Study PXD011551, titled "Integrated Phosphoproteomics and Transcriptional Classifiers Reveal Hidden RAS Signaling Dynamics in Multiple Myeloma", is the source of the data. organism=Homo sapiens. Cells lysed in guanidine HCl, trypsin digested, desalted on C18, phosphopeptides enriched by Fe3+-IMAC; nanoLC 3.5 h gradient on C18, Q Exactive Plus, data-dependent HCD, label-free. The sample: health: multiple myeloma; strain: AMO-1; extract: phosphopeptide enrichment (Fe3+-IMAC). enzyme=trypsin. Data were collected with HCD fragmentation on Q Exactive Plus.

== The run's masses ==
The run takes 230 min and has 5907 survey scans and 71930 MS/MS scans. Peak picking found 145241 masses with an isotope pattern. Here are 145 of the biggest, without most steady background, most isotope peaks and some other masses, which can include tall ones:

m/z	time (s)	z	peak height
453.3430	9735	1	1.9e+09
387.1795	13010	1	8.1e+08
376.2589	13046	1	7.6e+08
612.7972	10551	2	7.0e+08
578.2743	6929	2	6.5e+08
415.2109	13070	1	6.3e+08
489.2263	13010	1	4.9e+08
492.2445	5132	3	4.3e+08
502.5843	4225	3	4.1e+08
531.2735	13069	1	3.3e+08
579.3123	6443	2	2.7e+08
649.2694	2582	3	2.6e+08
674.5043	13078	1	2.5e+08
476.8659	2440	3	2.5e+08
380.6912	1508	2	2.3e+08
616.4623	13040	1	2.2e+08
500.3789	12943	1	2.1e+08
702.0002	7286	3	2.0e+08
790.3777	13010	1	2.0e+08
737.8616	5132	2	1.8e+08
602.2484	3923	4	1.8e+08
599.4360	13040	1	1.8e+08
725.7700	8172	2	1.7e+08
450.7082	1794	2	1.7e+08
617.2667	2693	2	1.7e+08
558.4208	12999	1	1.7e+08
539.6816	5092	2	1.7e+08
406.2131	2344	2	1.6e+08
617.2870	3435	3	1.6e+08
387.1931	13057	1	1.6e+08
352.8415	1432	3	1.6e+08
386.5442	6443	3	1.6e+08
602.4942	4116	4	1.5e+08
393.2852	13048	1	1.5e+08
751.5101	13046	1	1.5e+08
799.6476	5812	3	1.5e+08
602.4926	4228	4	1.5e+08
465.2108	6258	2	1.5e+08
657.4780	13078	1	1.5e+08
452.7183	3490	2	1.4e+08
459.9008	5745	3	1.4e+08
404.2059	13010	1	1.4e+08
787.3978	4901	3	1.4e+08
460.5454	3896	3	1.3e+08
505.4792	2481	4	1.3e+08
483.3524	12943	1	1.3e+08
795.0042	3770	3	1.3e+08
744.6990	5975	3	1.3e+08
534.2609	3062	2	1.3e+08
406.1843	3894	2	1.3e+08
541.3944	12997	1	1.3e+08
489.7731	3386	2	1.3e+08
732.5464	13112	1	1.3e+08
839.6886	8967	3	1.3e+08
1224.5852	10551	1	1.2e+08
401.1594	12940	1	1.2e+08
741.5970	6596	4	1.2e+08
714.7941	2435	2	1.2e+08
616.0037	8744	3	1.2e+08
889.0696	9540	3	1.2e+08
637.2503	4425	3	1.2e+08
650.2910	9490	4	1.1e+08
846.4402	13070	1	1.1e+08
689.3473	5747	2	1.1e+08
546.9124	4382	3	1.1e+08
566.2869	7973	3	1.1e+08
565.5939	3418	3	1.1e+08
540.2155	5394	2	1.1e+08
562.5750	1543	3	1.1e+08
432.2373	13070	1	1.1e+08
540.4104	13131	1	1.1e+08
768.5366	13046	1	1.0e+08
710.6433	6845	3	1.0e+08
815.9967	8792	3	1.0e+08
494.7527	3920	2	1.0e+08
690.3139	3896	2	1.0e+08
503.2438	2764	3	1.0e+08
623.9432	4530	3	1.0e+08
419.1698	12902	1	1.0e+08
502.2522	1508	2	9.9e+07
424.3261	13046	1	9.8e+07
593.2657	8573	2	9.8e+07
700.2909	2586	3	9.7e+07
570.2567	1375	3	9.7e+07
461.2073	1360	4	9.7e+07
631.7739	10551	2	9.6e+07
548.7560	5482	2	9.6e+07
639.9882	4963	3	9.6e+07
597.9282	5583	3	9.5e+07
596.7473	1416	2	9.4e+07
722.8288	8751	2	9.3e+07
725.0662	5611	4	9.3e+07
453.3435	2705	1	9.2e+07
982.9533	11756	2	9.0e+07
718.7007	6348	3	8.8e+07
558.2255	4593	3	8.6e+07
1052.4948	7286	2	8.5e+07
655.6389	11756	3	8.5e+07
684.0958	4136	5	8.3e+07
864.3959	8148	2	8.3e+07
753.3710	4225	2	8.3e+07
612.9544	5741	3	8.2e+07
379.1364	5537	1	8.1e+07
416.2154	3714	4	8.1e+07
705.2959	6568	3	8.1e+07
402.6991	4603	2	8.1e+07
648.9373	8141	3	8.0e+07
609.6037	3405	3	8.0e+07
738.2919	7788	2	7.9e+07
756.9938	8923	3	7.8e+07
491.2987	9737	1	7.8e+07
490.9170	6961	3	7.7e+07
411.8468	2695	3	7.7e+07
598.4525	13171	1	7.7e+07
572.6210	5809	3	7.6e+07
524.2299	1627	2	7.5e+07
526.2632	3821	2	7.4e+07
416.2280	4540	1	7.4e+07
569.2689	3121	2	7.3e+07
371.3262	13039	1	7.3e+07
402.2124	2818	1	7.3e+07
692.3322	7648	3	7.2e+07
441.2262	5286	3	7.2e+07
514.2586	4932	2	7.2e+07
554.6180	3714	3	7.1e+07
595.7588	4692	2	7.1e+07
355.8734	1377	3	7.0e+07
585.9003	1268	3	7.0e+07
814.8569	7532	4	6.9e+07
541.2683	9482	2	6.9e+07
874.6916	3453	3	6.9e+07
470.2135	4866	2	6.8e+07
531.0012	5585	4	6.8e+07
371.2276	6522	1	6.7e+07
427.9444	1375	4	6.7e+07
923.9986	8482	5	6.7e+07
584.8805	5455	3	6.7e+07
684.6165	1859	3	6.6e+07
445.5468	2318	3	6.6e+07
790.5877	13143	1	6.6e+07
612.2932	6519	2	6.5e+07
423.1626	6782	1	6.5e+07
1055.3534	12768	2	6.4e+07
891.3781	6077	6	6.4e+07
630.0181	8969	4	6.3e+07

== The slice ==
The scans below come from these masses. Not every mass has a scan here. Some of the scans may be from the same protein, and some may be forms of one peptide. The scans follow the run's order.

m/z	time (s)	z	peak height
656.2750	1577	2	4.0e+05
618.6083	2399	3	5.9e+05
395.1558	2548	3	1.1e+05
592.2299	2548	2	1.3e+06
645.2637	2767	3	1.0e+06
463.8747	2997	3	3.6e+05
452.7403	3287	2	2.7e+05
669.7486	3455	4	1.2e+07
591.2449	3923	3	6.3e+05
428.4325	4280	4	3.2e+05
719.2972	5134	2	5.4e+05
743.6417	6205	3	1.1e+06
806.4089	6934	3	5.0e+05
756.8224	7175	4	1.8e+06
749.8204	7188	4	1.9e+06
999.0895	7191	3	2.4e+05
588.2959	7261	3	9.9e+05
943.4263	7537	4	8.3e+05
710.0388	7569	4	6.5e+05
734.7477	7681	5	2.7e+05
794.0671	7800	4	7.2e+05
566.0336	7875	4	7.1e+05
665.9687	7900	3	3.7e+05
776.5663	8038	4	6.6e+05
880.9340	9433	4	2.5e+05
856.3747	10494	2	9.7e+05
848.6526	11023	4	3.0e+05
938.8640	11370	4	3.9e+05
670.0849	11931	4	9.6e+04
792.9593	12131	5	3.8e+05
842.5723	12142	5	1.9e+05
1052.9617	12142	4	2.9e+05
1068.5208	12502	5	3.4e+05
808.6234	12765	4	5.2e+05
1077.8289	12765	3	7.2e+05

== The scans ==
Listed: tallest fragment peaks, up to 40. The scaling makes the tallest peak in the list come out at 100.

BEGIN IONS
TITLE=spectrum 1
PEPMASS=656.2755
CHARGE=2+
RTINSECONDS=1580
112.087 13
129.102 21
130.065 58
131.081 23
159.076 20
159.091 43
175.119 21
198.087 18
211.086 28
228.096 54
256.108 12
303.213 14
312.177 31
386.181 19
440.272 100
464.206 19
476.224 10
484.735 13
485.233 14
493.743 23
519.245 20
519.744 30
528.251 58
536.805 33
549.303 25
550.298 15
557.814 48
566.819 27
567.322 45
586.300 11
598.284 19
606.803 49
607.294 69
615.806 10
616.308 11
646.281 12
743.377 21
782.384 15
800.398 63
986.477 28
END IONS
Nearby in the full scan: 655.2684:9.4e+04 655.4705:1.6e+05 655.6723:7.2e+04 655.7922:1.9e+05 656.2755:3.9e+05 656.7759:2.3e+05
Marked peaks: y(2) at 303.213 | y(3) at 440.272 | y(6) at 743.377 | y(7) at 800.398 | y(8) at 986.477 | y(8)^2 at 493.743 | b(2) at 159.076 | y(1)-H2O at 129.102 | y(7)-H2O at 782.384 | y(8)-H2O^2 at 484.735 | y(8)-NH3^2 at 485.233 | y(9)-H3PO4^2 at 528.251 | b(3)-H3PO4 at 228.096 | a(2) at 131.081 | prec-H3PO4^2 at 607.294 | R-NH3 immonium at 112.087 | W immonium at 159.091
Proposed peptides:
* SAS[Phospho]WGSTDHRK	confident
Protein: Protein FAM117A (FAM117A, Q9C073)

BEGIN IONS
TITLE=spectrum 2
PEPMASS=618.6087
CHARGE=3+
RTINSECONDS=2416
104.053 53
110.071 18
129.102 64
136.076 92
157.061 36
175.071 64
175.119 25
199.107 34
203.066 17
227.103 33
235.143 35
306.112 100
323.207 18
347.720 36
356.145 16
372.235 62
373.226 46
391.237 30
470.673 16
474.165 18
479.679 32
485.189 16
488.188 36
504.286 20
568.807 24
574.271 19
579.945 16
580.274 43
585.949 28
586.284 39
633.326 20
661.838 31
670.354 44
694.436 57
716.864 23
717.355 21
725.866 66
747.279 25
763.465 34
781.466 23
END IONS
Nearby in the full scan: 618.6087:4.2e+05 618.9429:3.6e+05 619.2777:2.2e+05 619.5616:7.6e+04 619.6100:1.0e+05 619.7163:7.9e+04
Marked peaks: b(3) at 372.235 | b(6) at 694.436 | b(6)^2 at 347.720 | b(7) at 781.466 | b(7)^2 at 391.237 | b(9)^2 at 504.286 | b(10)^2 at 568.807 | b(11)^2 at 633.326 | b(12)^2 at 661.838 | b(13)^2 at 725.866 | y(2)-H3PO4 at 175.071 | y(3)-H3PO4 at 306.112 | b(2)-NH3 at 199.107 | b(7)-H2O at 763.465 | b(13)-H2O^2 at 716.864 | b(13)-NH3^2 at 717.355 | prec-H3PO4^3 at 585.949 | PE internal at 227.103 | PPK internal at 323.207 | PEE internal at 356.145 | PEEE internal at 485.189 | M immonium at 104.053 | prec-H3PO4^3 isotope at 586.284
Proposed peptides:
* SKRPPKSPEEEGQMS[Phospho]S	possible
* SKRPPKSPEEEGQMSS[Phospho]	possible
Same sequence; the site is what is uncertain.
Protein: Serine/arginine-rich splicing factor 8 (SRSF8, Q9BRL6)

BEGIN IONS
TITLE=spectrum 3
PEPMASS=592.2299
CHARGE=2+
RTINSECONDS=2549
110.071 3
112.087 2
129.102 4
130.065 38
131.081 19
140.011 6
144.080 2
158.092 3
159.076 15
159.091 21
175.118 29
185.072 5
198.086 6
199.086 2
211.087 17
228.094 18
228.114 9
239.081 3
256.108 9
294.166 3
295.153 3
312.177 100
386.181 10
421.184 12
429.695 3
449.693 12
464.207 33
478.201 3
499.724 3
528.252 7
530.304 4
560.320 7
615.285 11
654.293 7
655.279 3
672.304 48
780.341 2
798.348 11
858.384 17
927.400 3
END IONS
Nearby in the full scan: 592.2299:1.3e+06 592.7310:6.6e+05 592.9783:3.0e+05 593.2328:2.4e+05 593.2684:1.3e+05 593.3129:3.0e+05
Against scan 1, this peptide measures about 128.09 Da lighter. Shared peaks include that scan's b(2). Shifted by that mass: that scan's y(2) to 175.118 (y(1) here), y(3) to 312.177 (y(2) here), y(6) to 615.285 (y(5) here), y(7) to 672.304 (y(6) here), y(8) to 858.384 (y(7) here).
Marked peaks: y(1) at 175.118 | y(2) at 312.177 | y(4) at 528.252 | y(5) at 615.285 | y(6) at 672.304 | y(7) at 858.384 | y(7)^2 at 429.695 | b(2) at 159.076 | y(1)-NH3 at 158.092 | y(2)-H2O at 294.166 | y(2)-NH3 at 295.153 | y(6)-H2O at 654.293 | y(6)-NH3 at 655.279 | y(7)-NH3^2 at 421.184 | y(8)-H3PO4 at 927.400 | y(8)-H3PO4^2 at 464.207 | y(9)-H3PO4^2 at 499.724 | a(2) at 131.081 | H immonium at 110.071 | R-NH3 immonium at 112.087 | W immonium at 159.091
Proposed peptides:
* SAS[Phospho]WGSTDHR	confident
Protein: Protein FAM117A (FAM117A, Q9C073)

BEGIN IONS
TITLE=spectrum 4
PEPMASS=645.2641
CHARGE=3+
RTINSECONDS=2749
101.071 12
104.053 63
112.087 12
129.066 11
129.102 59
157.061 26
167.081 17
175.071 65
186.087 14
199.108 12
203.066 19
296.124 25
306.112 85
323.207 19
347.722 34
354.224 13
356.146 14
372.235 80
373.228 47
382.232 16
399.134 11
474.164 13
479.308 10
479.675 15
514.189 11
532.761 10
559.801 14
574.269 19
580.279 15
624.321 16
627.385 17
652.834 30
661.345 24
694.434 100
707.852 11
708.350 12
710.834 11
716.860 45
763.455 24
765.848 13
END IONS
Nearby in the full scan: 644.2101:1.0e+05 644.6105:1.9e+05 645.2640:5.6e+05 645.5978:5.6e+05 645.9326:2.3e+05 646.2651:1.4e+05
Marked peaks: b(3) at 372.235 | b(6) at 694.434 | b(6)^2 at 347.722 | b(13)^2 at 765.848 | y(2)-H3PO4 at 175.071 | y(3)-H3PO4 at 306.112 | b(2)-NH3 at 199.108 | b(3)-H2O at 354.224 | b(7)-H3PO4 at 763.455 | b(7)-H3PO4^2 at 382.232 | b(10)-H3PO4^2 at 559.801 | b(11)-H3PO4^2 at 624.321 | b(12)-H3PO4^2 at 652.834 | b(13)-H3PO4^2 at 716.860 | GQ internal at 186.087 | PPK internal at 323.207 | PEE internal at 356.146 | KRPP internal at 479.308 | Q immonium at 101.071 | M immonium at 104.053 | R-NH3 immonium at 112.087
Proposed peptides:
* SKRPPKS[Phospho]PEEEGQMSS[Phospho]	possible
* SKRPPKS[Phospho]PEEEGQMS[Phospho]S	possible
Same sequence; the site is what is uncertain.
Protein: Serine/arginine-rich splicing factor 8 (SRSF8, Q9BRL6)

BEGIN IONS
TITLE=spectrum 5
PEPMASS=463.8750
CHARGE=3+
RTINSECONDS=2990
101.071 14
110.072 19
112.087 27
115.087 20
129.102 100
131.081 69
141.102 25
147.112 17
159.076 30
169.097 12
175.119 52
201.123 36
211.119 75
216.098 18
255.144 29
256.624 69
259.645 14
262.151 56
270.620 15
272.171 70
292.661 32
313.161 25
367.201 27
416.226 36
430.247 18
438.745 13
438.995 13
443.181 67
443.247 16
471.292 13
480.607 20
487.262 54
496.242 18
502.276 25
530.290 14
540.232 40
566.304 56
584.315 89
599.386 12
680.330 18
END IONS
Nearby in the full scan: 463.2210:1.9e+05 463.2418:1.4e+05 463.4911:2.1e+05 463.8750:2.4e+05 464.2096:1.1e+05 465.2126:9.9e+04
Marked peaks: y(1) at 175.119 | y(2) at 272.171 | y(4) at 416.226 | y(5) at 487.262 | y(6) at 584.315 | y(6)^2 at 292.661 | y(2)-NH3 at 255.144 | y(6)-H2O at 566.304 | b(4)-H3PO4 at 443.181 | b(5)-H3PO4 at 540.232 | b(5)-H3PO4^2 at 270.620 | AGS internal at 216.098 | R-NH3 immonium at 112.087
Proposed peptides:
* RGC[Carbamidomethyl]S[Phospho]PPAPAGSPR	confident
Protein: Protein FAM117A (FAM117A, Q9C073)

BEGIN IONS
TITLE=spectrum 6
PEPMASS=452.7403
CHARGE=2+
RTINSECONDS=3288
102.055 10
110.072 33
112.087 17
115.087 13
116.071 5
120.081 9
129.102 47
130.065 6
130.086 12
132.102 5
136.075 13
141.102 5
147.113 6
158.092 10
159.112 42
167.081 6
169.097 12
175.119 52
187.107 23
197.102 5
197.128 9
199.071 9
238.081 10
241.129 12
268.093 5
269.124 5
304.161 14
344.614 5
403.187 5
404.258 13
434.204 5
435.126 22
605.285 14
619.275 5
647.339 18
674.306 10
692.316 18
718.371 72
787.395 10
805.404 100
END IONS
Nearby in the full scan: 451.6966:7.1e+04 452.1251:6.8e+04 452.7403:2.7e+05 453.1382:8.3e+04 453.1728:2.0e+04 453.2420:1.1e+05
Marked peaks: none made
Proposed peptides: no confident match

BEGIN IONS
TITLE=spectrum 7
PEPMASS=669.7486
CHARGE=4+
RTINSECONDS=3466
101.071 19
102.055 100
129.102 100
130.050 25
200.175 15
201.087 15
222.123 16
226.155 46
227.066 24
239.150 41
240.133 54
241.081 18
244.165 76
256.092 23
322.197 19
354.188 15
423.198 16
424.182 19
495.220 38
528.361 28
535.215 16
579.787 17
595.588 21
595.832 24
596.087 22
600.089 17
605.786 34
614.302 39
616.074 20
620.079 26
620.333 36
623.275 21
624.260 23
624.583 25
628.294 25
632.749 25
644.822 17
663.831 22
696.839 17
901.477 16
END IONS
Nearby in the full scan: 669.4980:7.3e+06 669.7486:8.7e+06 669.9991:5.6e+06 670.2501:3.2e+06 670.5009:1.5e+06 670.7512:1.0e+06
Marked peaks: none made
Proposed peptides: not identified

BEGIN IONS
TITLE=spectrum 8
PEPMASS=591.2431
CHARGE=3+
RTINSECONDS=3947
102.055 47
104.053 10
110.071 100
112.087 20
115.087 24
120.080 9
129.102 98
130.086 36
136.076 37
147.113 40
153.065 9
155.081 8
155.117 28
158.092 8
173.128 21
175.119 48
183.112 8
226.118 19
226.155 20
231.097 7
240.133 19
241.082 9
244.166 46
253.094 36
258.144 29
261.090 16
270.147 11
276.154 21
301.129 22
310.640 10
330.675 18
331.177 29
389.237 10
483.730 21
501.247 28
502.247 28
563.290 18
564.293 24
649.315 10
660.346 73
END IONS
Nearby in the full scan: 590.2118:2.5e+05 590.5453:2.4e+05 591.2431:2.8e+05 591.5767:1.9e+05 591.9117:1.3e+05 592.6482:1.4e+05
Marked peaks: y(1) at 147.113 | y(2) at 276.154 | y(3) at 389.237 | y(5) at 649.315 | b(2) at 253.094 | y(1)-H2O at 129.102 | y(1)-NH3 at 130.086 | y(2)-H2O at 258.144 | y(4)-NH3 at 501.247 | E immonium at 102.055 | M immonium at 104.053 | H immonium at 110.071
Proposed peptides:
* HDKSS[Phospho]TEEEMEIEK	unlikely
* HDKS[Phospho]STEEEMEIEK	unlikely
* HDKSST[Phospho]EEEMEIEK	unlikely
Same sequence; the site is what is uncertain.
Protein: Golgin subfamily B member 1 (GOLGB1, Q14789)

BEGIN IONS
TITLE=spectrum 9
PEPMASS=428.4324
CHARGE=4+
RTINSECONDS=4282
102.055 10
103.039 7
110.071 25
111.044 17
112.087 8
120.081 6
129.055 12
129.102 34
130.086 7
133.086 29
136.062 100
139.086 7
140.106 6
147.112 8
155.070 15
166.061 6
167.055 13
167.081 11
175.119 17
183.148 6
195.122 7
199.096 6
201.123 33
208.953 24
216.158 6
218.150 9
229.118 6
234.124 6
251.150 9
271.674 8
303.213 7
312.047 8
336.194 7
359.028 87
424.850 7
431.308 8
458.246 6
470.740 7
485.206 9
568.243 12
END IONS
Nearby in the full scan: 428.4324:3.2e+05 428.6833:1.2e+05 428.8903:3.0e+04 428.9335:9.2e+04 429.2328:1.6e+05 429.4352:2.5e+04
Marked peaks: y(1) at 147.112 | y(2) at 303.213 | y(3) at 431.308 | y(3)^2 at 216.158 | y(1)-H2O at 129.102 | y(1)-NH3 at 130.086 | y(4)-H2O^2 at 271.674 | y(5)-H2O^2 at 336.194 | E immonium at 102.055 | R-NH3 immonium at 112.087
Proposed peptides:
* TLNM[Oxidation]T[Phospho]TS[Phospho]PEEKRK	unlikely
* TLNM[Oxidation]TT[Phospho]S[Phospho]PEEKRK	unlikely
* T[Phospho]LNM[Oxidation]TTS[Phospho]PEEKRK	unlikely
* TLNM[Oxidation]T[Phospho]T[Phospho]SPEEKRK	unlikely
Same sequence; the site is what is uncertain.
Protein: GMP synthase [glutamine-hydrolyzing] (GMPS, P49915)

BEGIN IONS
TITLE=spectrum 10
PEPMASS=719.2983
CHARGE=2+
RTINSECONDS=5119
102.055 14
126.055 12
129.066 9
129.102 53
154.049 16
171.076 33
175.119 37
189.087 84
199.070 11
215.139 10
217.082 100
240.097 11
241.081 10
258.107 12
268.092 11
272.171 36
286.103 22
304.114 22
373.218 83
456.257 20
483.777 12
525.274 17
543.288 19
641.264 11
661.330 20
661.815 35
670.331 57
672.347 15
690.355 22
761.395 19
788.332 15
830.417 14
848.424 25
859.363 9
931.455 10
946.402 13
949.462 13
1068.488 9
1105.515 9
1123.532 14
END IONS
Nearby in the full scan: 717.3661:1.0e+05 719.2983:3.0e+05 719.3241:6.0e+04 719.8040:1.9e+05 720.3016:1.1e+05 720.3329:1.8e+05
Marked peaks: y(1) at 175.119 | y(3) at 373.218 | y(5) at 641.264 | y(6) at 788.332 | y(7) at 859.363 | y(8) at 946.402 | b(2) at 217.082 | b(3) at 304.114 | y(4)-H3PO4 at 456.257 | y(5)-H3PO4 at 543.288 | y(6)-H3PO4 at 690.355 | y(7)-H3PO4 at 761.395 | y(8)-H3PO4 at 848.424 | y(11)-H3PO4 at 1123.532 | b(2)-H2O at 199.070 | b(3)-H2O at 286.103 | a(2) at 189.087 | E immonium at 102.055
Proposed peptides:
* SESSTSAFST[Phospho]PTR	probable
Protein: PH-interacting protein (PHIP, Q8WWQ0)

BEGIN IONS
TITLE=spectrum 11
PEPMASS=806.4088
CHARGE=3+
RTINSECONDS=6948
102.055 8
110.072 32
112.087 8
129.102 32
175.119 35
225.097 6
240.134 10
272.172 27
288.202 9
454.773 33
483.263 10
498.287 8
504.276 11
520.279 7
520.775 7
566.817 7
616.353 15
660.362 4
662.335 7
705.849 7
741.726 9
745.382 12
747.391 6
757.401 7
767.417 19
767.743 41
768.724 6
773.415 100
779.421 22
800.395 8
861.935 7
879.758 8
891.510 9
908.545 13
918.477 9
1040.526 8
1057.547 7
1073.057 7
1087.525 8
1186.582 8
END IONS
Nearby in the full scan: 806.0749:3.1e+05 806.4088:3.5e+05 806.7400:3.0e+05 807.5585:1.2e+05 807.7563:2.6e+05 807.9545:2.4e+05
Marked peaks: y(1) at 175.119 | y(8) at 908.545 | y(8)^2 at 454.773 | y(9)^2 at 498.287 | y(10)^2 at 566.817 | y(11)^2 at 616.353 | y(16)^2 at 861.935 | y(17)^2 at 918.477 | y(8)-NH3 at 891.510 | b(5)-H3PO4 at 483.263 | b(11)-H3PO4 at 1087.525 | b(12)-H3PO4 at 1186.582 | b(13)-H3PO4^2 at 662.335 | b(14)-H3PO4^2 at 705.849 | prec-H3PO4^3 at 773.415 | prec-NH3^3 at 800.395 | HS internal at 225.097 | E immonium at 102.055 | H immonium at 110.072 | R-NH3 immonium at 112.087
Proposed peptides:
* LSRGS[Phospho]ISSTSEVHSPPNVGLRR at M+1	possible
* LS[Phospho]RGSISSTSEVHSPPNVGLRR at M+1	unlikely
Same sequence; the site is what is uncertain.
Protein: PH-interacting protein (PHIP, Q8WWQ0)

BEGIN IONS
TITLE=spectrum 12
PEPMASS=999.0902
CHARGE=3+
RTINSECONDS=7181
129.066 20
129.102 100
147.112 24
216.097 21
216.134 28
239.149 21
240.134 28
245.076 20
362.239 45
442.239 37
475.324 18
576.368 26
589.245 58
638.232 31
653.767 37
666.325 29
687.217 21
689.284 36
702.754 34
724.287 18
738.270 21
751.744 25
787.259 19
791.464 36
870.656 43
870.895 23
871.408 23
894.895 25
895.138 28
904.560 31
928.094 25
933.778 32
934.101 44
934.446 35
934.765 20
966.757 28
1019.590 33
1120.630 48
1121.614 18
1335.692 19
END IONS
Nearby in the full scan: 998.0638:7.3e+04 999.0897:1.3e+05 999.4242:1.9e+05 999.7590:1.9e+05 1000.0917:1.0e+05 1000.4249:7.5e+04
Marked peaks: y(1) at 147.112 | y(3) at 362.239 | y(4) at 475.324 | y(5) at 576.368 | y(7) at 791.464 | y(8) at 904.560 | y(9) at 1019.590 | y(10) at 1120.630 | y(12) at 1335.692 | b(4) at 442.239 | b(6) at 666.325 | b(11)^2 at 687.217 | b(12)^2 at 751.744 | b(13)^2 at 787.259 | y(1)-H2O at 129.102 | b(11)-H3PO4^2 at 638.232 | b(12)-H3PO4^2 at 702.754 | b(13)-H3PO4^2 at 738.270 | SQ internal at 216.097 | SK internal at 216.134 | ED internal at 245.076
Proposed peptides:
* GLRDSHS[Phospho]S[Phospho]EEDEASSQTDLSQTISKK	likely
* GLRDS[Phospho]HS[Phospho]SEEDEASSQTDLSQTISKK	unlikely
* GLRDS[Phospho]HSS[Phospho]EEDEASSQTDLSQTISKK	unlikely
Same sequence; the site is what is uncertain.
Protein: Torsin-1A-interacting protein 1 (TOR1AIP1, Q5JTV8)

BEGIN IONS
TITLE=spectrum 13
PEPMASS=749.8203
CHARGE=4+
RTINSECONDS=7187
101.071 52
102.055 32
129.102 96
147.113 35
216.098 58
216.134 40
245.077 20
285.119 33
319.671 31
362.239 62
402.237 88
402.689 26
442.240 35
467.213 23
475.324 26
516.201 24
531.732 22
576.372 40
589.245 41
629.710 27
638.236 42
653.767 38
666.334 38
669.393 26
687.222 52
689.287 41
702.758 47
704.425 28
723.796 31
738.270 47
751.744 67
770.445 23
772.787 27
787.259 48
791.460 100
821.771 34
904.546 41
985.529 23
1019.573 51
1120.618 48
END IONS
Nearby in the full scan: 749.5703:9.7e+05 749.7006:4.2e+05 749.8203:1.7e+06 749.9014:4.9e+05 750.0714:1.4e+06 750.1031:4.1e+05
Marked peaks: y(1) at 147.113 | y(3) at 362.239 | y(4) at 475.324 | y(5) at 576.372 | y(6) at 704.425 | y(7) at 791.460 | y(8) at 904.546 | y(9) at 1019.573 | y(10) at 1120.618 | b(4) at 442.240 | b(6) at 666.334 | b(10)^2 at 629.710 | b(11)^2 at 687.222 | b(12)^2 at 751.744 | b(13)^2 at 787.259 | y(1)-H2O at 129.102 | b(9)-H3PO4^2 at 516.201 | b(11)-H3PO4^2 at 638.236 | b(12)-H3PO4^2 at 702.758 | b(13)-H3PO4^2 at 738.270 | b(14)-H2O^2 at 821.771 | SQ internal at 216.098 | SK internal at 216.134 | ED internal at 245.077 | Q immonium at 101.071 | E immonium at 102.055
Proposed peptides:
* GLRDSHS[Phospho]S[Phospho]EEDEASSQTDLSQTISKK at M+1	likely
* GLRDS[Phospho]HSS[Phospho]EEDEASSQTDLSQTISKK at M+1	unlikely
* GLRDS[Phospho]HS[Phospho]SEEDEASSQTDLSQTISKK at M+1	unlikely
Same sequence; the site is what is uncertain.
Protein: Torsin-1A-interacting protein 1 (TOR1AIP1, Q5JTV8)

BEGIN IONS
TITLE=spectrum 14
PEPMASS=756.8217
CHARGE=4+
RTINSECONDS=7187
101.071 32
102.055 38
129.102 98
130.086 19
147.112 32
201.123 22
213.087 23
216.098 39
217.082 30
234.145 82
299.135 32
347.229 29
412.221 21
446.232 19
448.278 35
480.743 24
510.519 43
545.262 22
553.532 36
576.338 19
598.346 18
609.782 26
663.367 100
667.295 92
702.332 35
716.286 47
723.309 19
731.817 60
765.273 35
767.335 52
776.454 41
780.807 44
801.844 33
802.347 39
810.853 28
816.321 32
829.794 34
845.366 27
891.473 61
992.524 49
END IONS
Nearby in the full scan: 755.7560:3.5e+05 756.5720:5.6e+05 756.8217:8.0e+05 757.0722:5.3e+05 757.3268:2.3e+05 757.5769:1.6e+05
Marked peaks: y(1) at 147.112 | y(2) at 234.145 | y(3) at 347.229 | y(4) at 448.278 | y(5) at 576.338 | y(6) at 663.367 | y(7) at 776.454 | y(8) at 891.473 | y(9) at 992.524 | b(5) at 598.346 | b(12)^2 at 765.273 | b(12)^3 at 510.519 | b(13)^2 at 829.794 | b(13)^3 at 553.532 | y(1)-H2O at 129.102 | y(1)-NH3 at 130.086 | b(8)-H3PO4^2 at 446.232 | b(12)-H3PO4^2 at 716.286 | b(13)-H3PO4^2 at 780.807 | b(14)-H3PO4^2 at 816.321 | LS internal at 201.123 | SQ internal at 216.098 | TD internal at 217.082 | Q immonium at 101.071 | E immonium at 102.055
Proposed peptides:
* RGLRDS[Phospho]HSS[Phospho]EEDEASSQTDLSQTISK at M+1	possible
* RGLRDSHS[Phospho]S[Phospho]EEDEASSQTDLSQTISK at M+1	unlikely
* RGLRDS[Phospho]HS[Phospho]SEEDEASSQTDLSQTISK at M+1	unlikely
Same sequence; the site is what is uncertain.
Protein: Torsin-1A-interacting protein 1 (TOR1AIP1, Q5JTV8)

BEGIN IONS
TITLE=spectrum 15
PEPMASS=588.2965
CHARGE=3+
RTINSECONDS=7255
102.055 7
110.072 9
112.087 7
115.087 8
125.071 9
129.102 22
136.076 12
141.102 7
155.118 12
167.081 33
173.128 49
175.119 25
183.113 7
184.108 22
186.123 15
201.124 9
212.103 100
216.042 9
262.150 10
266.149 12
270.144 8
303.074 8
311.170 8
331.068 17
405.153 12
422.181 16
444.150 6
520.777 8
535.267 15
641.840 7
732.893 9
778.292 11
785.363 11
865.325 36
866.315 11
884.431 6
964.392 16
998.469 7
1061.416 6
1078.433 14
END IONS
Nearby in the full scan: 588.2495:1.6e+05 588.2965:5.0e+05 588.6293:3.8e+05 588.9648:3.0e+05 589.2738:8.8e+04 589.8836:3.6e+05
Marked peaks: y(9)^2 at 520.777 | y(11)^2 at 641.840 | b(2) at 201.124 | y(1)-H2O at 129.102 | y(13)-H3PO4^2 at 732.893 | b(2)-H2O at 183.113 | b(3)-H3PO4 at 270.144 | a(2) at 173.128 | E immonium at 102.055 | H immonium at 110.072
Proposed peptides:
* SLS[Phospho]IEIGHEVKTQNK	probable
Protein: BET1 homolog (BET1, O15155)

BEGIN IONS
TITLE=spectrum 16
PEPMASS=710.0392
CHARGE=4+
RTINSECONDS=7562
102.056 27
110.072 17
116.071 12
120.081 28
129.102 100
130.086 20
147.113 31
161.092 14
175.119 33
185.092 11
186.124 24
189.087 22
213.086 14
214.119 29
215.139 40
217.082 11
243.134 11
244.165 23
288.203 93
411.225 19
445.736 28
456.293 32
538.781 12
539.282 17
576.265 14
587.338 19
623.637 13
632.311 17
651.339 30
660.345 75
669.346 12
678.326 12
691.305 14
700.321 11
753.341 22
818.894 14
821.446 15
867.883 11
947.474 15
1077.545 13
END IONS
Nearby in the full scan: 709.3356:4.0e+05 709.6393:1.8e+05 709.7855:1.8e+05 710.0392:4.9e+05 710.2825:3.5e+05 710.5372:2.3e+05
Marked peaks: y(1) at 147.113 | y(14)^2 at 753.341 | b(2) at 214.119 | y(1)-H2O at 129.102 | y(1)-NH3 at 130.086 | a(2) at 186.124 | E immonium at 102.056 | H immonium at 110.072 | F immonium at 120.081
Proposed peptides:
* VNFS[Phospho]EEGETEEDDQDSSHSSVTTVK at M+1	unlikely
* VNFSEEGET[Phospho]EEDDQDSSHSSVTTVK at M+1	unlikely
* VNFSEEGETEEDDQDSSHSS[Phospho]VTTVK at M+1	unlikely
Same sequence; the site is what is uncertain.
Protein: Torsin-1A-interacting protein 1 (TOR1AIP1, Q5JTV8), if the peptide is right

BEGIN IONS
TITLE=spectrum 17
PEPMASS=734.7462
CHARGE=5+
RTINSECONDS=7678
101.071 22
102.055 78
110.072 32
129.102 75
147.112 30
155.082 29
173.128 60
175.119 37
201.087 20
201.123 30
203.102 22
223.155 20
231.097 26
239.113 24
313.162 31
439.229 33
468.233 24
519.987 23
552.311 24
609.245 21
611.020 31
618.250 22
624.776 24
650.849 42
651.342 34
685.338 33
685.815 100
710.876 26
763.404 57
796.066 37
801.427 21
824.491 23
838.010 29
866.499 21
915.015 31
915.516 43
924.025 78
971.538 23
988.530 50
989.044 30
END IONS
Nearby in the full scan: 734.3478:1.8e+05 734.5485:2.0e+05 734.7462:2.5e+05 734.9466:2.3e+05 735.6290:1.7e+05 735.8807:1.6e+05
Marked peaks: y(1) at 175.119 | b(2) at 201.087 | b(15)^2 at 838.010 | b(16)^2 at 866.499 | b(17)^2 at 924.025 | b(18)^2 at 988.530 | y(4)-H3PO4 at 468.233 | y(10)-H3PO4^2 at 618.250 | b(17)-H2O^2 at 915.015 | b(17)-NH3^2 at 915.516 | a(1) at 102.055 | Q immonium at 101.071 | H immonium at 110.072
Proposed peptides:
* EALQLRPTRKPLSLAGDEETEC[Carbamidomethyl]QSS[Phospho]PKHS[Phospho]SR at M+2	possible
* EALQLRPTRKPLSLAGDEETEC[Carbamidomethyl]QSS[Phospho]PKHSS[Phospho]R at M+2	unlikely
* EALQLRPTRKPLSLAGDEETEC[Carbamidomethyl]QS[Phospho]SPKHS[Phospho]SR at M+2	unlikely
* EALQLRPTRKPLSLAGDEETEC[Carbamidomethyl]QS[Phospho]SPKHSS[Phospho]R at M+2	unlikely
Same sequence; the site is what is uncertain.
Protein: tRNA 2'-phosphotransferase 1 (TRPT1, Q86TN4), if the peptide is right

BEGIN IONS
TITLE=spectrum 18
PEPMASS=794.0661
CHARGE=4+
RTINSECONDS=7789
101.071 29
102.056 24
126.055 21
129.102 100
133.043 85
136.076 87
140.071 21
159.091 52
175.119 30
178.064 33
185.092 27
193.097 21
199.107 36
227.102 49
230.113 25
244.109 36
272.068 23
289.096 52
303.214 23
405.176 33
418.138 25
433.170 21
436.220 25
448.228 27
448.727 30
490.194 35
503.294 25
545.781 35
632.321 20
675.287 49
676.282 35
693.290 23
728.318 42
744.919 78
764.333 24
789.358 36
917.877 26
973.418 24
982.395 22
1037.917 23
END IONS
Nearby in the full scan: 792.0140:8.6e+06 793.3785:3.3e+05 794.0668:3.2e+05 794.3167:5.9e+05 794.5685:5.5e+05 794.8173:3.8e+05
Marked peaks: y(2) at 303.214 | y(4) at 503.294 | b(2) at 230.113 | b(6) at 693.290 | y(1)-H2O at 129.102 | y(8)-NH3 at 973.418 | b(4)-NH3 at 433.170 | b(5)-NH3 at 490.194 | b(6)-H2O at 675.287 | b(6)-NH3 at 676.282 | b(7)-NH3 at 789.358 | a(1) at 101.071 | C[Carbamidomethyl]QE internal at 418.138 | E immonium at 102.056 | C(cam) immonium at 133.043 | Y immonium at 136.076 | W immonium at 159.091
Proposed peptides:
* QTGYGWIC[Carbamidomethyl]QEC[Carbamidomethyl]DSS[Phospho]SSKEDENEAERK	unlikely
* QTGYGWIC[Carbamidomethyl]QEC[Carbamidomethyl]DS[Phospho]SSSKEDENEAERK	unlikely
* QTGYGWIC[Carbamidomethyl]QEC[Carbamidomethyl]DSSS[Phospho]SKEDENEAERK	unlikely
* QTGYGWIC[Carbamidomethyl]QEC[Carbamidomethyl]DSSSS[Phospho]KEDENEAERK	unlikely
Same sequence; the site is what is uncertain.
Protein: PHD finger protein 14 (PHF14, O94880), if the peptide is right

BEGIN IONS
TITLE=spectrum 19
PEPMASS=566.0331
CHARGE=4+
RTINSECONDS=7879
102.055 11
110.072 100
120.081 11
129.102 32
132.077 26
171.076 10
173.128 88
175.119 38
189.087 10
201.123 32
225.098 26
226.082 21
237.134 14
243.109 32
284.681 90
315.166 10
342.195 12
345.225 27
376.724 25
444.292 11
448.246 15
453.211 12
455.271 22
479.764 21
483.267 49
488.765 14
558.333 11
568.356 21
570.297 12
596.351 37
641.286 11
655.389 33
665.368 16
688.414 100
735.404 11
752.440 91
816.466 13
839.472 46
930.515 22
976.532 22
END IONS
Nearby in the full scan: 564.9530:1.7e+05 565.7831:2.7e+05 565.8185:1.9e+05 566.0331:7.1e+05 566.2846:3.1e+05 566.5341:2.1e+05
Marked peaks: y(1) at 175.119 | y(3) at 345.225 | y(4) at 444.292 | y(5) at 558.333 | y(6) at 655.389 | y(7) at 752.440 | y(7)^2 at 376.724 | y(8) at 839.472 | y(9) at 976.532 | y(9)^2 at 488.765 | b(2) at 201.123 | y(9)-H2O^2 at 479.764 | b(5)-H3PO4 at 483.267 | b(6)-H3PO4 at 596.351 | b(7)-H3PO4^2 at 342.195 | a(2) at 173.128 | ST-H2O internal at 171.076 | ST internal at 189.087 | HS internal at 225.098 | VH internal at 237.134 | SEVH internal at 453.211 | E immonium at 102.055 | H immonium at 110.072
Proposed peptides:
* LSRGS[Phospho]ISSTSEVHSPPNVGLR at M+1	likely
* LS[Phospho]RGSISSTSEVHSPPNVGLR at M+1	unlikely
Same sequence; the site is what is uncertain.
Protein: PH-interacting protein (PHIP, Q8WWQ0)

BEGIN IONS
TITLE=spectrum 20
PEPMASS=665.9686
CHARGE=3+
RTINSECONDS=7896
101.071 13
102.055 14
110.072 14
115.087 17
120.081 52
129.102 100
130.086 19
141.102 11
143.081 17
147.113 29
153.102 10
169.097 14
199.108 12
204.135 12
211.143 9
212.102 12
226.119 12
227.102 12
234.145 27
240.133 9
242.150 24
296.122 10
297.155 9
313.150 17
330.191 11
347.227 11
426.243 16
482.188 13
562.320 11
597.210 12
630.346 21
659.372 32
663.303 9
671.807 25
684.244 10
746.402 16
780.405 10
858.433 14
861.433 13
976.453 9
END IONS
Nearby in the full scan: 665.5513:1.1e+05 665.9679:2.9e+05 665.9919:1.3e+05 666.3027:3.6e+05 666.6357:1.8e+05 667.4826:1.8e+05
Marked peaks: y(1) at 147.113 | y(2) at 234.145 | y(3) at 347.227 | y(5) at 562.320 | y(6) at 659.372 | y(6)^2 at 330.191 | y(7) at 746.402 | y(8) at 861.433 | y(9) at 976.453 | b(2) at 143.081 | y(1)-H2O at 129.102 | y(1)-NH3 at 130.086 | y(13)-H3PO4^2 at 671.807 | a(2) at 115.087 | PSQ internal at 313.150 | Q immonium at 101.071 | E immonium at 102.055
Proposed peptides:
* AALQTAPES[Phospho]ADDSPSQLSK	probable
* AALQT[Phospho]APESADDSPSQLSK	unlikely
Same sequence; the site is what is uncertain.
Protein: Forkhead box protein O3 (FOXO3, O43524)

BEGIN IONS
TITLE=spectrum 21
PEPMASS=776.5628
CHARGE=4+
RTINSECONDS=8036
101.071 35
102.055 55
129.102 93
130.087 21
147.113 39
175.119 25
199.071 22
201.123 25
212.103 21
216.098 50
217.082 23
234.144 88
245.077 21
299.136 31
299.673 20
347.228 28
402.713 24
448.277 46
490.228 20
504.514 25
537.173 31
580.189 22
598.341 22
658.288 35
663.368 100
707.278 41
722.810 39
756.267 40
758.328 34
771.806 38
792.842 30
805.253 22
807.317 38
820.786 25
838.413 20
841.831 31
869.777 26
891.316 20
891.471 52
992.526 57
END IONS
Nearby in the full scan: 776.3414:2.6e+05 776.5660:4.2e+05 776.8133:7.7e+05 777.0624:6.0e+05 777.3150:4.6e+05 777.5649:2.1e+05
Marked peaks: y(1) at 147.113 | y(2) at 234.144 | y(3) at 347.228 | y(4) at 448.277 | y(6) at 663.368 | y(8) at 891.471 | y(9) at 992.526 | b(5) at 598.341 | b(5)^2 at 299.673 | b(12)^2 at 805.253 | b(12)^3 at 537.173 | b(13)^2 at 869.777 | b(13)^3 at 580.189 | y(1)-H2O at 129.102 | y(1)-NH3 at 130.087 | b(7)-H3PO4^2 at 402.713 | b(12)-H3PO4^2 at 756.267 | b(13)-H3PO4^2 at 820.786 | TD-H2O internal at 199.071 | LS internal at 201.123 | SQ internal at 216.098 | TD internal at 217.082 | ED internal at 245.077 | Q immonium at 101.071 | E immonium at 102.055
Proposed peptides:
* RGLRDS[Phospho]HS[Phospho]S[Phospho]EEDEASSQTDLSQTISK	probable
Protein: Torsin-1A-interacting protein 1 (TOR1AIP1, Q5JTV8)

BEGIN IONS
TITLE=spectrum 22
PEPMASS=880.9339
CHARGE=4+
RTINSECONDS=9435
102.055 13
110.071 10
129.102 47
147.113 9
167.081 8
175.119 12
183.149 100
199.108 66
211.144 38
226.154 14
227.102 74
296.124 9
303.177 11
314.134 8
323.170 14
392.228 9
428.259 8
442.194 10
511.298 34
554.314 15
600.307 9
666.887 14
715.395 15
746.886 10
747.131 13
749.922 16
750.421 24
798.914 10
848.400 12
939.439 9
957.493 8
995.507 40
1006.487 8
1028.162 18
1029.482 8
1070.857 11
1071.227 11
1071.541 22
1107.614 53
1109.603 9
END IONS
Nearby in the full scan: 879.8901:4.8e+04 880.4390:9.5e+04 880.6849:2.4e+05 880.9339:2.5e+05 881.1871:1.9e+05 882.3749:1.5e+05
Marked peaks: y(1) at 175.119 | y(5) at 511.298 | y(11) at 1107.614 | y(11)^2 at 554.314 | y(13)^2 at 666.887 | y(15)^2 at 798.914 | y(19)^2 at 1006.487 | y(29)^3 at 1028.162 | b(2) at 211.144 | y(15)-H3PO4^2 at 749.922 | a(2) at 183.149 | EPS-H2O internal at 296.124 | EPS internal at 314.134 | PSEQ internal at 442.194 | E immonium at 102.055 | y(15)-H3PO4^2 isotope at 750.421
Proposed peptides:
* PLPEPSEQEGESVKASQEPS[Phospho]PKPGTEVIPAAPR at M+2	probable
Protein: FLYWCH family member 2 (FLYWCH2, Q96CP2)

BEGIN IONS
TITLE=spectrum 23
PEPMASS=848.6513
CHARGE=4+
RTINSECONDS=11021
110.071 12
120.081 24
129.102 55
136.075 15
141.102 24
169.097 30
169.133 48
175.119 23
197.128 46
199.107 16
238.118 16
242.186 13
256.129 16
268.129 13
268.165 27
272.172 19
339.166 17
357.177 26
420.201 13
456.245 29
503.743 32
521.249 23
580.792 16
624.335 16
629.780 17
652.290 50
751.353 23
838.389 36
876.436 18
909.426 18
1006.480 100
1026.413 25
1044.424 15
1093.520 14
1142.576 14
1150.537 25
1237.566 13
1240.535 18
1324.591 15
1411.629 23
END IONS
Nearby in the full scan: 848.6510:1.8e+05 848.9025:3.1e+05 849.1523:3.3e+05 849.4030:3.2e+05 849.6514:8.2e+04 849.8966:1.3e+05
Marked peaks: y(1) at 175.119 | y(3) at 420.201 | y(4) at 521.249 | y(5) at 652.290 | y(6) at 751.353 | y(7) at 838.389 | y(8) at 909.426 | y(9) at 1006.480 | y(9)^2 at 503.743 | y(10) at 1093.520 | y(11) at 1150.537 | y(12) at 1237.566 | y(13) at 1324.591 | y(14) at 1411.629 | b(2) at 242.186 | b(10) at 1044.424 | b(12)^2 at 629.780 | b(10)-H2O at 1026.413 | b(12)-H2O at 1240.535 | b(12)-H3PO4^2 at 580.792 | AP-CO internal at 141.102 | AP internal at 169.097 | PV-CO internal at 169.133 | PV internal at 197.128 | TP internal at 199.107 | SPA-H2O internal at 238.118 | SPA internal at 256.129 | PVA internal at 268.165 | APTS internal at 357.177 | PTSAV internal at 456.245
Proposed peptides:
* KLS[Phospho]TTGSSDSITPVAPTSAVSSSGSPASVMTNMR	unlikely
* KLSTTGS[Phospho]SDSITPVAPTSAVSSSGSPASVMTNMR	unlikely
* KLSTTGSS[Phospho]DSITPVAPTSAVSSSGSPASVMTNMR	unlikely
* KLSTT[Phospho]GSSDSITPVAPTSAVSSSGSPASVMTNMR	unlikely
Same sequence; the site is what is uncertain.
Protein: TSC22 domain family protein 1 (TSC22D1, Q15714), if the peptide is right

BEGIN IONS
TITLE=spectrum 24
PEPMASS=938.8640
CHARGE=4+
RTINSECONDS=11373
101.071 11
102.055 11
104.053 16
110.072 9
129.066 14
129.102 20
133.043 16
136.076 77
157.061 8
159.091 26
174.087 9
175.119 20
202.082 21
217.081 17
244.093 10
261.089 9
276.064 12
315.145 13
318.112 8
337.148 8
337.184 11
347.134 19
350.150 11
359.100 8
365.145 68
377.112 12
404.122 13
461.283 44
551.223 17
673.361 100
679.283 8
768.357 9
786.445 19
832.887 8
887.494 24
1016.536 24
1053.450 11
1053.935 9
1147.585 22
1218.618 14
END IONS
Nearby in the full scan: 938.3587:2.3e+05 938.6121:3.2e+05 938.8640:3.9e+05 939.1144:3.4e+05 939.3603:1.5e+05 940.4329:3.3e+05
Marked peaks: y(1) at 175.119 | y(4) at 461.283 | y(6) at 673.361 | y(6)^2 at 337.184 | y(7) at 786.445 | y(8) at 887.494 | y(9) at 1016.536 | y(10) at 1147.585 | y(11) at 1218.618 | y(14)^2 at 768.357 | y(15)^2 at 832.887 | b(2) at 202.082 | b(3) at 365.145 | b(4) at 551.223 | b(5) at 679.283 | b(3)-H2O at 347.134 | a(2) at 174.087 | a(3) at 337.148 | AG internal at 129.066 | SE internal at 217.081 | DQ internal at 244.093 | ME internal at 261.089 | C[Carbamidomethyl]D internal at 276.064 | WQ internal at 315.145 | ADM internal at 318.112 | YW internal at 350.150 | C[Carbamidomethyl]SE-H2O internal at 359.100 | C[Carbamidomethyl]SE internal at 377.112 | C[Carbamidomethyl]DQ internal at 404.122 | Q immonium at 101.071 | E immonium at 102.055 | M immonium at 104.053 | C(cam) immonium at 133.043 | Y immonium at 136.076 | W immonium at 159.091
Proposed peptides:
* NSYWQC[Carbamidomethyl]SEC[Carbamidomethyl]DQAGSS[Phospho]DMEADMAMETLPDGTKR at M+2	unlikely
* NSYWQC[Carbamidomethyl]SEC[Carbamidomethyl]DQAGS[Phospho]SDMEADMAMETLPDGTKR at M+2	unlikely
* NSYWQC[Carbamidomethyl]S[Phospho]EC[Carbamidomethyl]DQAGSSDMEADMAMETLPDGTKR at M+2	unlikely
Same sequence; the site is what is uncertain.
Protein: PHD finger protein 14 (PHF14, O94880)

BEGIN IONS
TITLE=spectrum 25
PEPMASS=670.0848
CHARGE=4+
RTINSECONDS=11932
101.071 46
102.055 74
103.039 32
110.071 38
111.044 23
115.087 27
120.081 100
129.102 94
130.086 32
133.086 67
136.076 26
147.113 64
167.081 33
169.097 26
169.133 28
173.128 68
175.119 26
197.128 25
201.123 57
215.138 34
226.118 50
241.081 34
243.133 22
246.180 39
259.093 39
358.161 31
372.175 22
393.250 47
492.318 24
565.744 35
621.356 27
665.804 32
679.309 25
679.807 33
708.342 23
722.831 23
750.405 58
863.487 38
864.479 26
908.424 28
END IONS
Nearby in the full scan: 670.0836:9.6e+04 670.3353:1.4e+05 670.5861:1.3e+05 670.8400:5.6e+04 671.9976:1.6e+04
Marked peaks: y(1) at 147.113 | y(2) at 246.180 | y(3) at 393.250 | y(3)^2 at 197.128 | y(4) at 492.318 | y(5) at 621.356 | y(6) at 750.405 | y(7) at 863.487 | b(2) at 201.123 | b(11)^2 at 665.804 | y(1)-H2O at 129.102 | y(1)-NH3 at 130.086 | a(2) at 173.128 | LE-CO internal at 215.138 | EE-H2O internal at 241.081 | LE internal at 243.133 | EE internal at 259.093 | EEV internal at 358.161 | ELE internal at 372.175 | Q immonium at 101.071 | E immonium at 102.055 | H immonium at 110.071 | F immonium at 120.081
Proposed peptides:
* LSPC[Carbamidomethyl]LHRS[Phospho]LEGLNQELEEVFVK	likely
* LS[Phospho]PC[Carbamidomethyl]LHRSLEGLNQELEEVFVK	unlikely
Same sequence; the site is what is uncertain.
Protein: Protein FAM117A (FAM117A, Q9C073)

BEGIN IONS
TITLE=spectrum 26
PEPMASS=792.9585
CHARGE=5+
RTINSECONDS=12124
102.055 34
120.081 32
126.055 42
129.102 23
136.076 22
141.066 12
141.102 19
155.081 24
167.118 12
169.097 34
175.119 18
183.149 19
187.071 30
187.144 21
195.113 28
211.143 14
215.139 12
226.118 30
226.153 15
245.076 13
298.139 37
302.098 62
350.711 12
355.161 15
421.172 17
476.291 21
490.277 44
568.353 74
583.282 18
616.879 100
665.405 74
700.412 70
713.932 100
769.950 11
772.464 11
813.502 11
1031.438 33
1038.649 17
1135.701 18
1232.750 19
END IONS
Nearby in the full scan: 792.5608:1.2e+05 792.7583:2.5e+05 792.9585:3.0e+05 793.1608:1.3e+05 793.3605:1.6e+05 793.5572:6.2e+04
Marked peaks: y(1) at 175.119 | y(4) at 490.277 | y(6) at 700.412 | y(6)^2 at 350.711 | y(7) at 813.502 | y(9) at 1038.649 | y(10) at 1135.701 | y(10)^2 at 568.353 | y(11) at 1232.750 | y(11)^2 at 616.879 | y(12)^2 at 665.405 | y(13)^2 at 713.932 | y(13)^3 at 476.291 | b(2) at 187.071 | b(3) at 302.098 | b(9) at 1031.438 | PA-CO internal at 141.102 | GP internal at 155.081 | PP-CO internal at 167.118 | PA internal at 169.097 | LP-CO internal at 183.149 | PP internal at 195.113 | LP internal at 211.143 | GPA internal at 226.118 | PK internal at 226.153 | DE internal at 245.076 | PAE internal at 298.139 | EGPA internal at 355.161 | PVRDD internal at 583.282 | E immonium at 102.055 | F immonium at 120.081
Proposed peptides:
* ADDFPVRDDPS[Phospho]DVT[Phospho]DEDEGPAEPPPPPKLPLPAFR at M+2	probable
Protein: Rab-like protein 6 (RABL6, Q3YEC7)

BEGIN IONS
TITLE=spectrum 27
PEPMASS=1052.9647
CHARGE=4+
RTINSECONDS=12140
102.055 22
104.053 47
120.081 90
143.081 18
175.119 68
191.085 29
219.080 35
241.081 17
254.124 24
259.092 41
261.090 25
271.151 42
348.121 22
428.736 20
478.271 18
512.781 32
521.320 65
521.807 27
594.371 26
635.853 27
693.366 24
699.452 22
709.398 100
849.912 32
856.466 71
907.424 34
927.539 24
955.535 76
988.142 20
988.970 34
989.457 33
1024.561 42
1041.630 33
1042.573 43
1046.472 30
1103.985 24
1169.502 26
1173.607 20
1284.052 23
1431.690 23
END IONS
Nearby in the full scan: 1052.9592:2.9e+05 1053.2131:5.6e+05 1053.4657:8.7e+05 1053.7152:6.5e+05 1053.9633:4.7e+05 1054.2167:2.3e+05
Marked peaks: y(1) at 175.119 | y(6) at 699.452 | y(8) at 1041.630 | y(8)^2 at 521.320 | y(10)^2 at 635.853 | y(11)^2 at 693.366 | b(2) at 271.151 | b(5) at 594.371 | b(6) at 709.398 | b(7) at 856.466 | b(7)^2 at 428.736 | b(8) at 955.535 | b(8)^2 at 478.271 | b(9) at 1042.573 | b(10) at 1173.607 | b(12) at 1431.690 | y(14)-H3PO4^2 at 849.912 | y(15)-H3PO4^2 at 907.424 | y(17)-H3PO4^2 at 1046.472 | y(18)-H3PO4^2 at 1103.985 | y(19)-H3PO4^2 at 1169.502 | b(2)-NH3 at 254.124 | b(9)-H2O at 1024.561 | b(9)-H2O^2 at 512.781 | a(8) at 927.539 | SM-CO internal at 191.085 | SM internal at 219.080 | EE-H2O internal at 241.081 | EE internal at 259.092 | ME internal at 261.090 | SME internal at 348.121 | E immonium at 102.055 | M immonium at 104.053 | F immonium at 120.081
Proposed peptides:
* NRPLLDFVSMEELNDMDDYDS[Phospho]EDDNDWRPTVVKR	confident
Protein: PHD finger protein 14 (PHF14, O94880)

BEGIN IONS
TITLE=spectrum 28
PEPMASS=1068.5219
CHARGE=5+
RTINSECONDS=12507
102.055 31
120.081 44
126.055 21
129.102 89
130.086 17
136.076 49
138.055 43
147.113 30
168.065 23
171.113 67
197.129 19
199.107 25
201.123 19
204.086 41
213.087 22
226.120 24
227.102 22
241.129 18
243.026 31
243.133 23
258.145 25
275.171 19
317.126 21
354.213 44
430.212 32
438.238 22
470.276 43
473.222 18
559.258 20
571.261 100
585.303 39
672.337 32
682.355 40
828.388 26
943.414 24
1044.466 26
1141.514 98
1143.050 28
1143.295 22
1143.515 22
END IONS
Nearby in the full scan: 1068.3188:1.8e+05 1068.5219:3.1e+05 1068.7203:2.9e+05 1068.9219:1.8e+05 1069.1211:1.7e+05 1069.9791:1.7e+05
Marked peaks: none made
Proposed peptides: not identified

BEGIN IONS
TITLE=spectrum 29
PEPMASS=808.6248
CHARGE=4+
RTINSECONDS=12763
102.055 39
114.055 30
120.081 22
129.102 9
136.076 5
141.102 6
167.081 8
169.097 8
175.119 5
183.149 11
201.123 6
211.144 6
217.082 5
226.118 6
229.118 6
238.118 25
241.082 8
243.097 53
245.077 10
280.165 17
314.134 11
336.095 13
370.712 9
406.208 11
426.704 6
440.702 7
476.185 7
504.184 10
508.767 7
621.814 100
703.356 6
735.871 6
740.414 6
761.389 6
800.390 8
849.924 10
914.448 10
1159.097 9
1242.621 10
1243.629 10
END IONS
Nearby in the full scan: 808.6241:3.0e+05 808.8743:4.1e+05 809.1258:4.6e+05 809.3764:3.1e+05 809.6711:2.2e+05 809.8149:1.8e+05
Marked peaks: y(1) at 175.119 | y(6) at 740.414 | y(6)^2 at 370.712 | y(8)^2 at 508.767 | y(10) at 1242.621 | y(10)^2 at 621.814 | y(12)^2 at 735.871 | y(13)^2 at 800.390 | y(14)^2 at 849.924 | y(15)^2 at 914.448 | b(1) at 114.055 | b(2) at 243.097 | b(3) at 314.134 | y(20)-H3PO4^2 at 1159.097 | AP-CO internal at 141.102 | AP internal at 169.097 | PL-CO internal at 183.149 | EV-CO internal at 201.123 | PL internal at 211.144 | PQ internal at 226.118 | EV internal at 229.118 | PAS[Phospho] internal at 336.095 | PAS[Phospho]PA internal at 504.184 | E immonium at 102.055 | F immonium at 120.081 | y(10) isotope at 1243.629
Proposed peptides:
* [Acetyl]-AEAPAS[Phospho]PAPLS[Phospho]PLEVELDPEFEPQSRPR	probable
Protein: Forkhead box protein O3 (FOXO3, O43524) (or a close relative)

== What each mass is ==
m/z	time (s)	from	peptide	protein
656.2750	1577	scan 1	SAS[Phospho]WGSTDHRK	FAM117A
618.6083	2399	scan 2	SKRPPKSPEEEGQMS[Phospho]S (site uncertain)	SRSF8
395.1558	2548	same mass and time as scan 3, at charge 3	SAS[Phospho]WGSTDHR	FAM117A
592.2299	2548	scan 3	SAS[Phospho]WGSTDHR	FAM117A
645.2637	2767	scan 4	SKRPPKS[Phospho]PEEEGQMSS[Phospho] (site uncertain)	SRSF8
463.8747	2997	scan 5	RGC[Carbamidomethyl]S[Phospho]PPAPAGSPR	FAM117A
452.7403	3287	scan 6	unknown	-
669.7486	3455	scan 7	unknown	-
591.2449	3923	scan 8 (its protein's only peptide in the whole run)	HDKSS[Phospho]TEEEMEIEK (site uncertain)	GOLGB1 (rests on one peptide)
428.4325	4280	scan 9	TLNM[Oxidation]T[Phospho]TS[Phospho]PEEKRK (site uncertain)	GMPS
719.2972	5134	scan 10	SESSTSAFST[Phospho]PTR	PHIP
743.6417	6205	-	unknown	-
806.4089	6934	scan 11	LSRGS[Phospho]ISSTSEVHSPPNVGLRR at M+1 (site uncertain)	PHIP
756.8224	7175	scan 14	RGLRDS[Phospho]HSS[Phospho]EEDEASSQTDLSQTISK at M+1 (site uncertain)	TOR1AIP1
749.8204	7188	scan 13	GLRDSHS[Phospho]S[Phospho]EEDEASSQTDLSQTISKK at M+1 (site uncertain)	TOR1AIP1
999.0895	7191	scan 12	GLRDSHS[Phospho]S[Phospho]EEDEASSQTDLSQTISKK (site uncertain)	TOR1AIP1
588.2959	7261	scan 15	SLS[Phospho]IEIGHEVKTQNK	BET1
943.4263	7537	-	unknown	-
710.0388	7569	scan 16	VNFS[Phospho]EEGETEEDDQDSSHSSVTTVK at M+1 (only a guess)	TOR1AIP1, if the peptide is right
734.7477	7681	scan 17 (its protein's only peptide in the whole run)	EALQLRPTRKPLSLAGDEETEC[Carbamidomethyl]QSS[Phospho]PKHS[Phospho]SR at M+2 (only a guess)	TRPT1, if the peptide is right (rests on one peptide)
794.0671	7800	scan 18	QTGYGWIC[Carbamidomethyl]QEC[Carbamidomethyl]DSS[Phospho]SSKEDENEAERK (only a guess)	PHF14, if the peptide is right
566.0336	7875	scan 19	LSRGS[Phospho]ISSTSEVHSPPNVGLR at M+1 (site uncertain)	PHIP
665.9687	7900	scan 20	AALQTAPES[Phospho]ADDSPSQLSK (site uncertain)	FOXO3
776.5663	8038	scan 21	RGLRDS[Phospho]HS[Phospho]S[Phospho]EEDEASSQTDLSQTISK	TOR1AIP1
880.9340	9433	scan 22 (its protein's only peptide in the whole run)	PLPEPSEQEGESVKASQEPS[Phospho]PKPGTEVIPAAPR at M+2	FLYWCH2 (rests on one peptide)
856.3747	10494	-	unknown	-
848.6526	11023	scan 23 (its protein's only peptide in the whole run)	KLS[Phospho]TTGSSDSITPVAPTSAVSSSGSPASVMTNMR (only a guess)	TSC22D1, if the peptide is right (rests on one peptide)
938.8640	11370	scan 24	NSYWQC[Carbamidomethyl]SEC[Carbamidomethyl]DQAGSS[Phospho]DMEADMAMETLPDGTKR at M+2 (site uncertain)	PHF14
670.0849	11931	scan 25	LSPC[Carbamidomethyl]LHRS[Phospho]LEGLNQELEEVFVK (site uncertain)	FAM117A
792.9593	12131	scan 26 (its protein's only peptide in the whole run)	ADDFPVRDDPS[Phospho]DVT[Phospho]DEDEGPAEPPPPPKLPLPAFR at M+2	RABL6 (rests on one peptide)
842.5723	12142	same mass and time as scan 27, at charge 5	NRPLLDFVSMEELNDMDDYDS[Phospho]EDDNDWRPTVVKR	PHF14
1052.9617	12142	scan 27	NRPLLDFVSMEELNDMDDYDS[Phospho]EDDNDWRPTVVKR	PHF14
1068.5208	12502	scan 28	unknown	-
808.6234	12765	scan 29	[Acetyl]-AEAPAS[Phospho]PAPLS[Phospho]PLEVELDPEFEPQSRPR	FOXO3 (or a close relative)
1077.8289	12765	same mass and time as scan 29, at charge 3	[Acetyl]-AEAPAS[Phospho]PAPLS[Phospho]PLEVELDPEFEPQSRPR	FOXO3 (or a close relative)

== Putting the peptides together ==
- Scans 1, 3, 5 and 25: 4 peptides of Protein FAM117A (FAM117A, Q9C073). These scans cover residues 26-38, 143-153 and 206-227 of its 453 residues.
- Scans 10, 11 and 19: 3 peptides of PH-interacting protein (PHIP, Q8WWQ0). These scans cover residues 670-691 and 1471-1483 of its 1821 residues.
- Scans 12, 13, 14 and 21: 2 peptides of Torsin-1A-interacting protein 1 (TOR1AIP1, Q5JTV8). These scans cover residues 149-175 of its 583 residues. Scan 16 may belong here too.
- Scans 20 and 29: 2 peptides of Forkhead box protein O3 (FOXO3, O43524). These scans cover residues 2-29 and 272-290 of its 673 residues. 1 of the peptides could also come from a close relative.
- Scans 24 and 27: 2 peptides of PHD finger protein 14 (PHF14, O94880). These scans cover residues 188-221 and 768-799 of its 948 residues. Scan 18 may belong here too.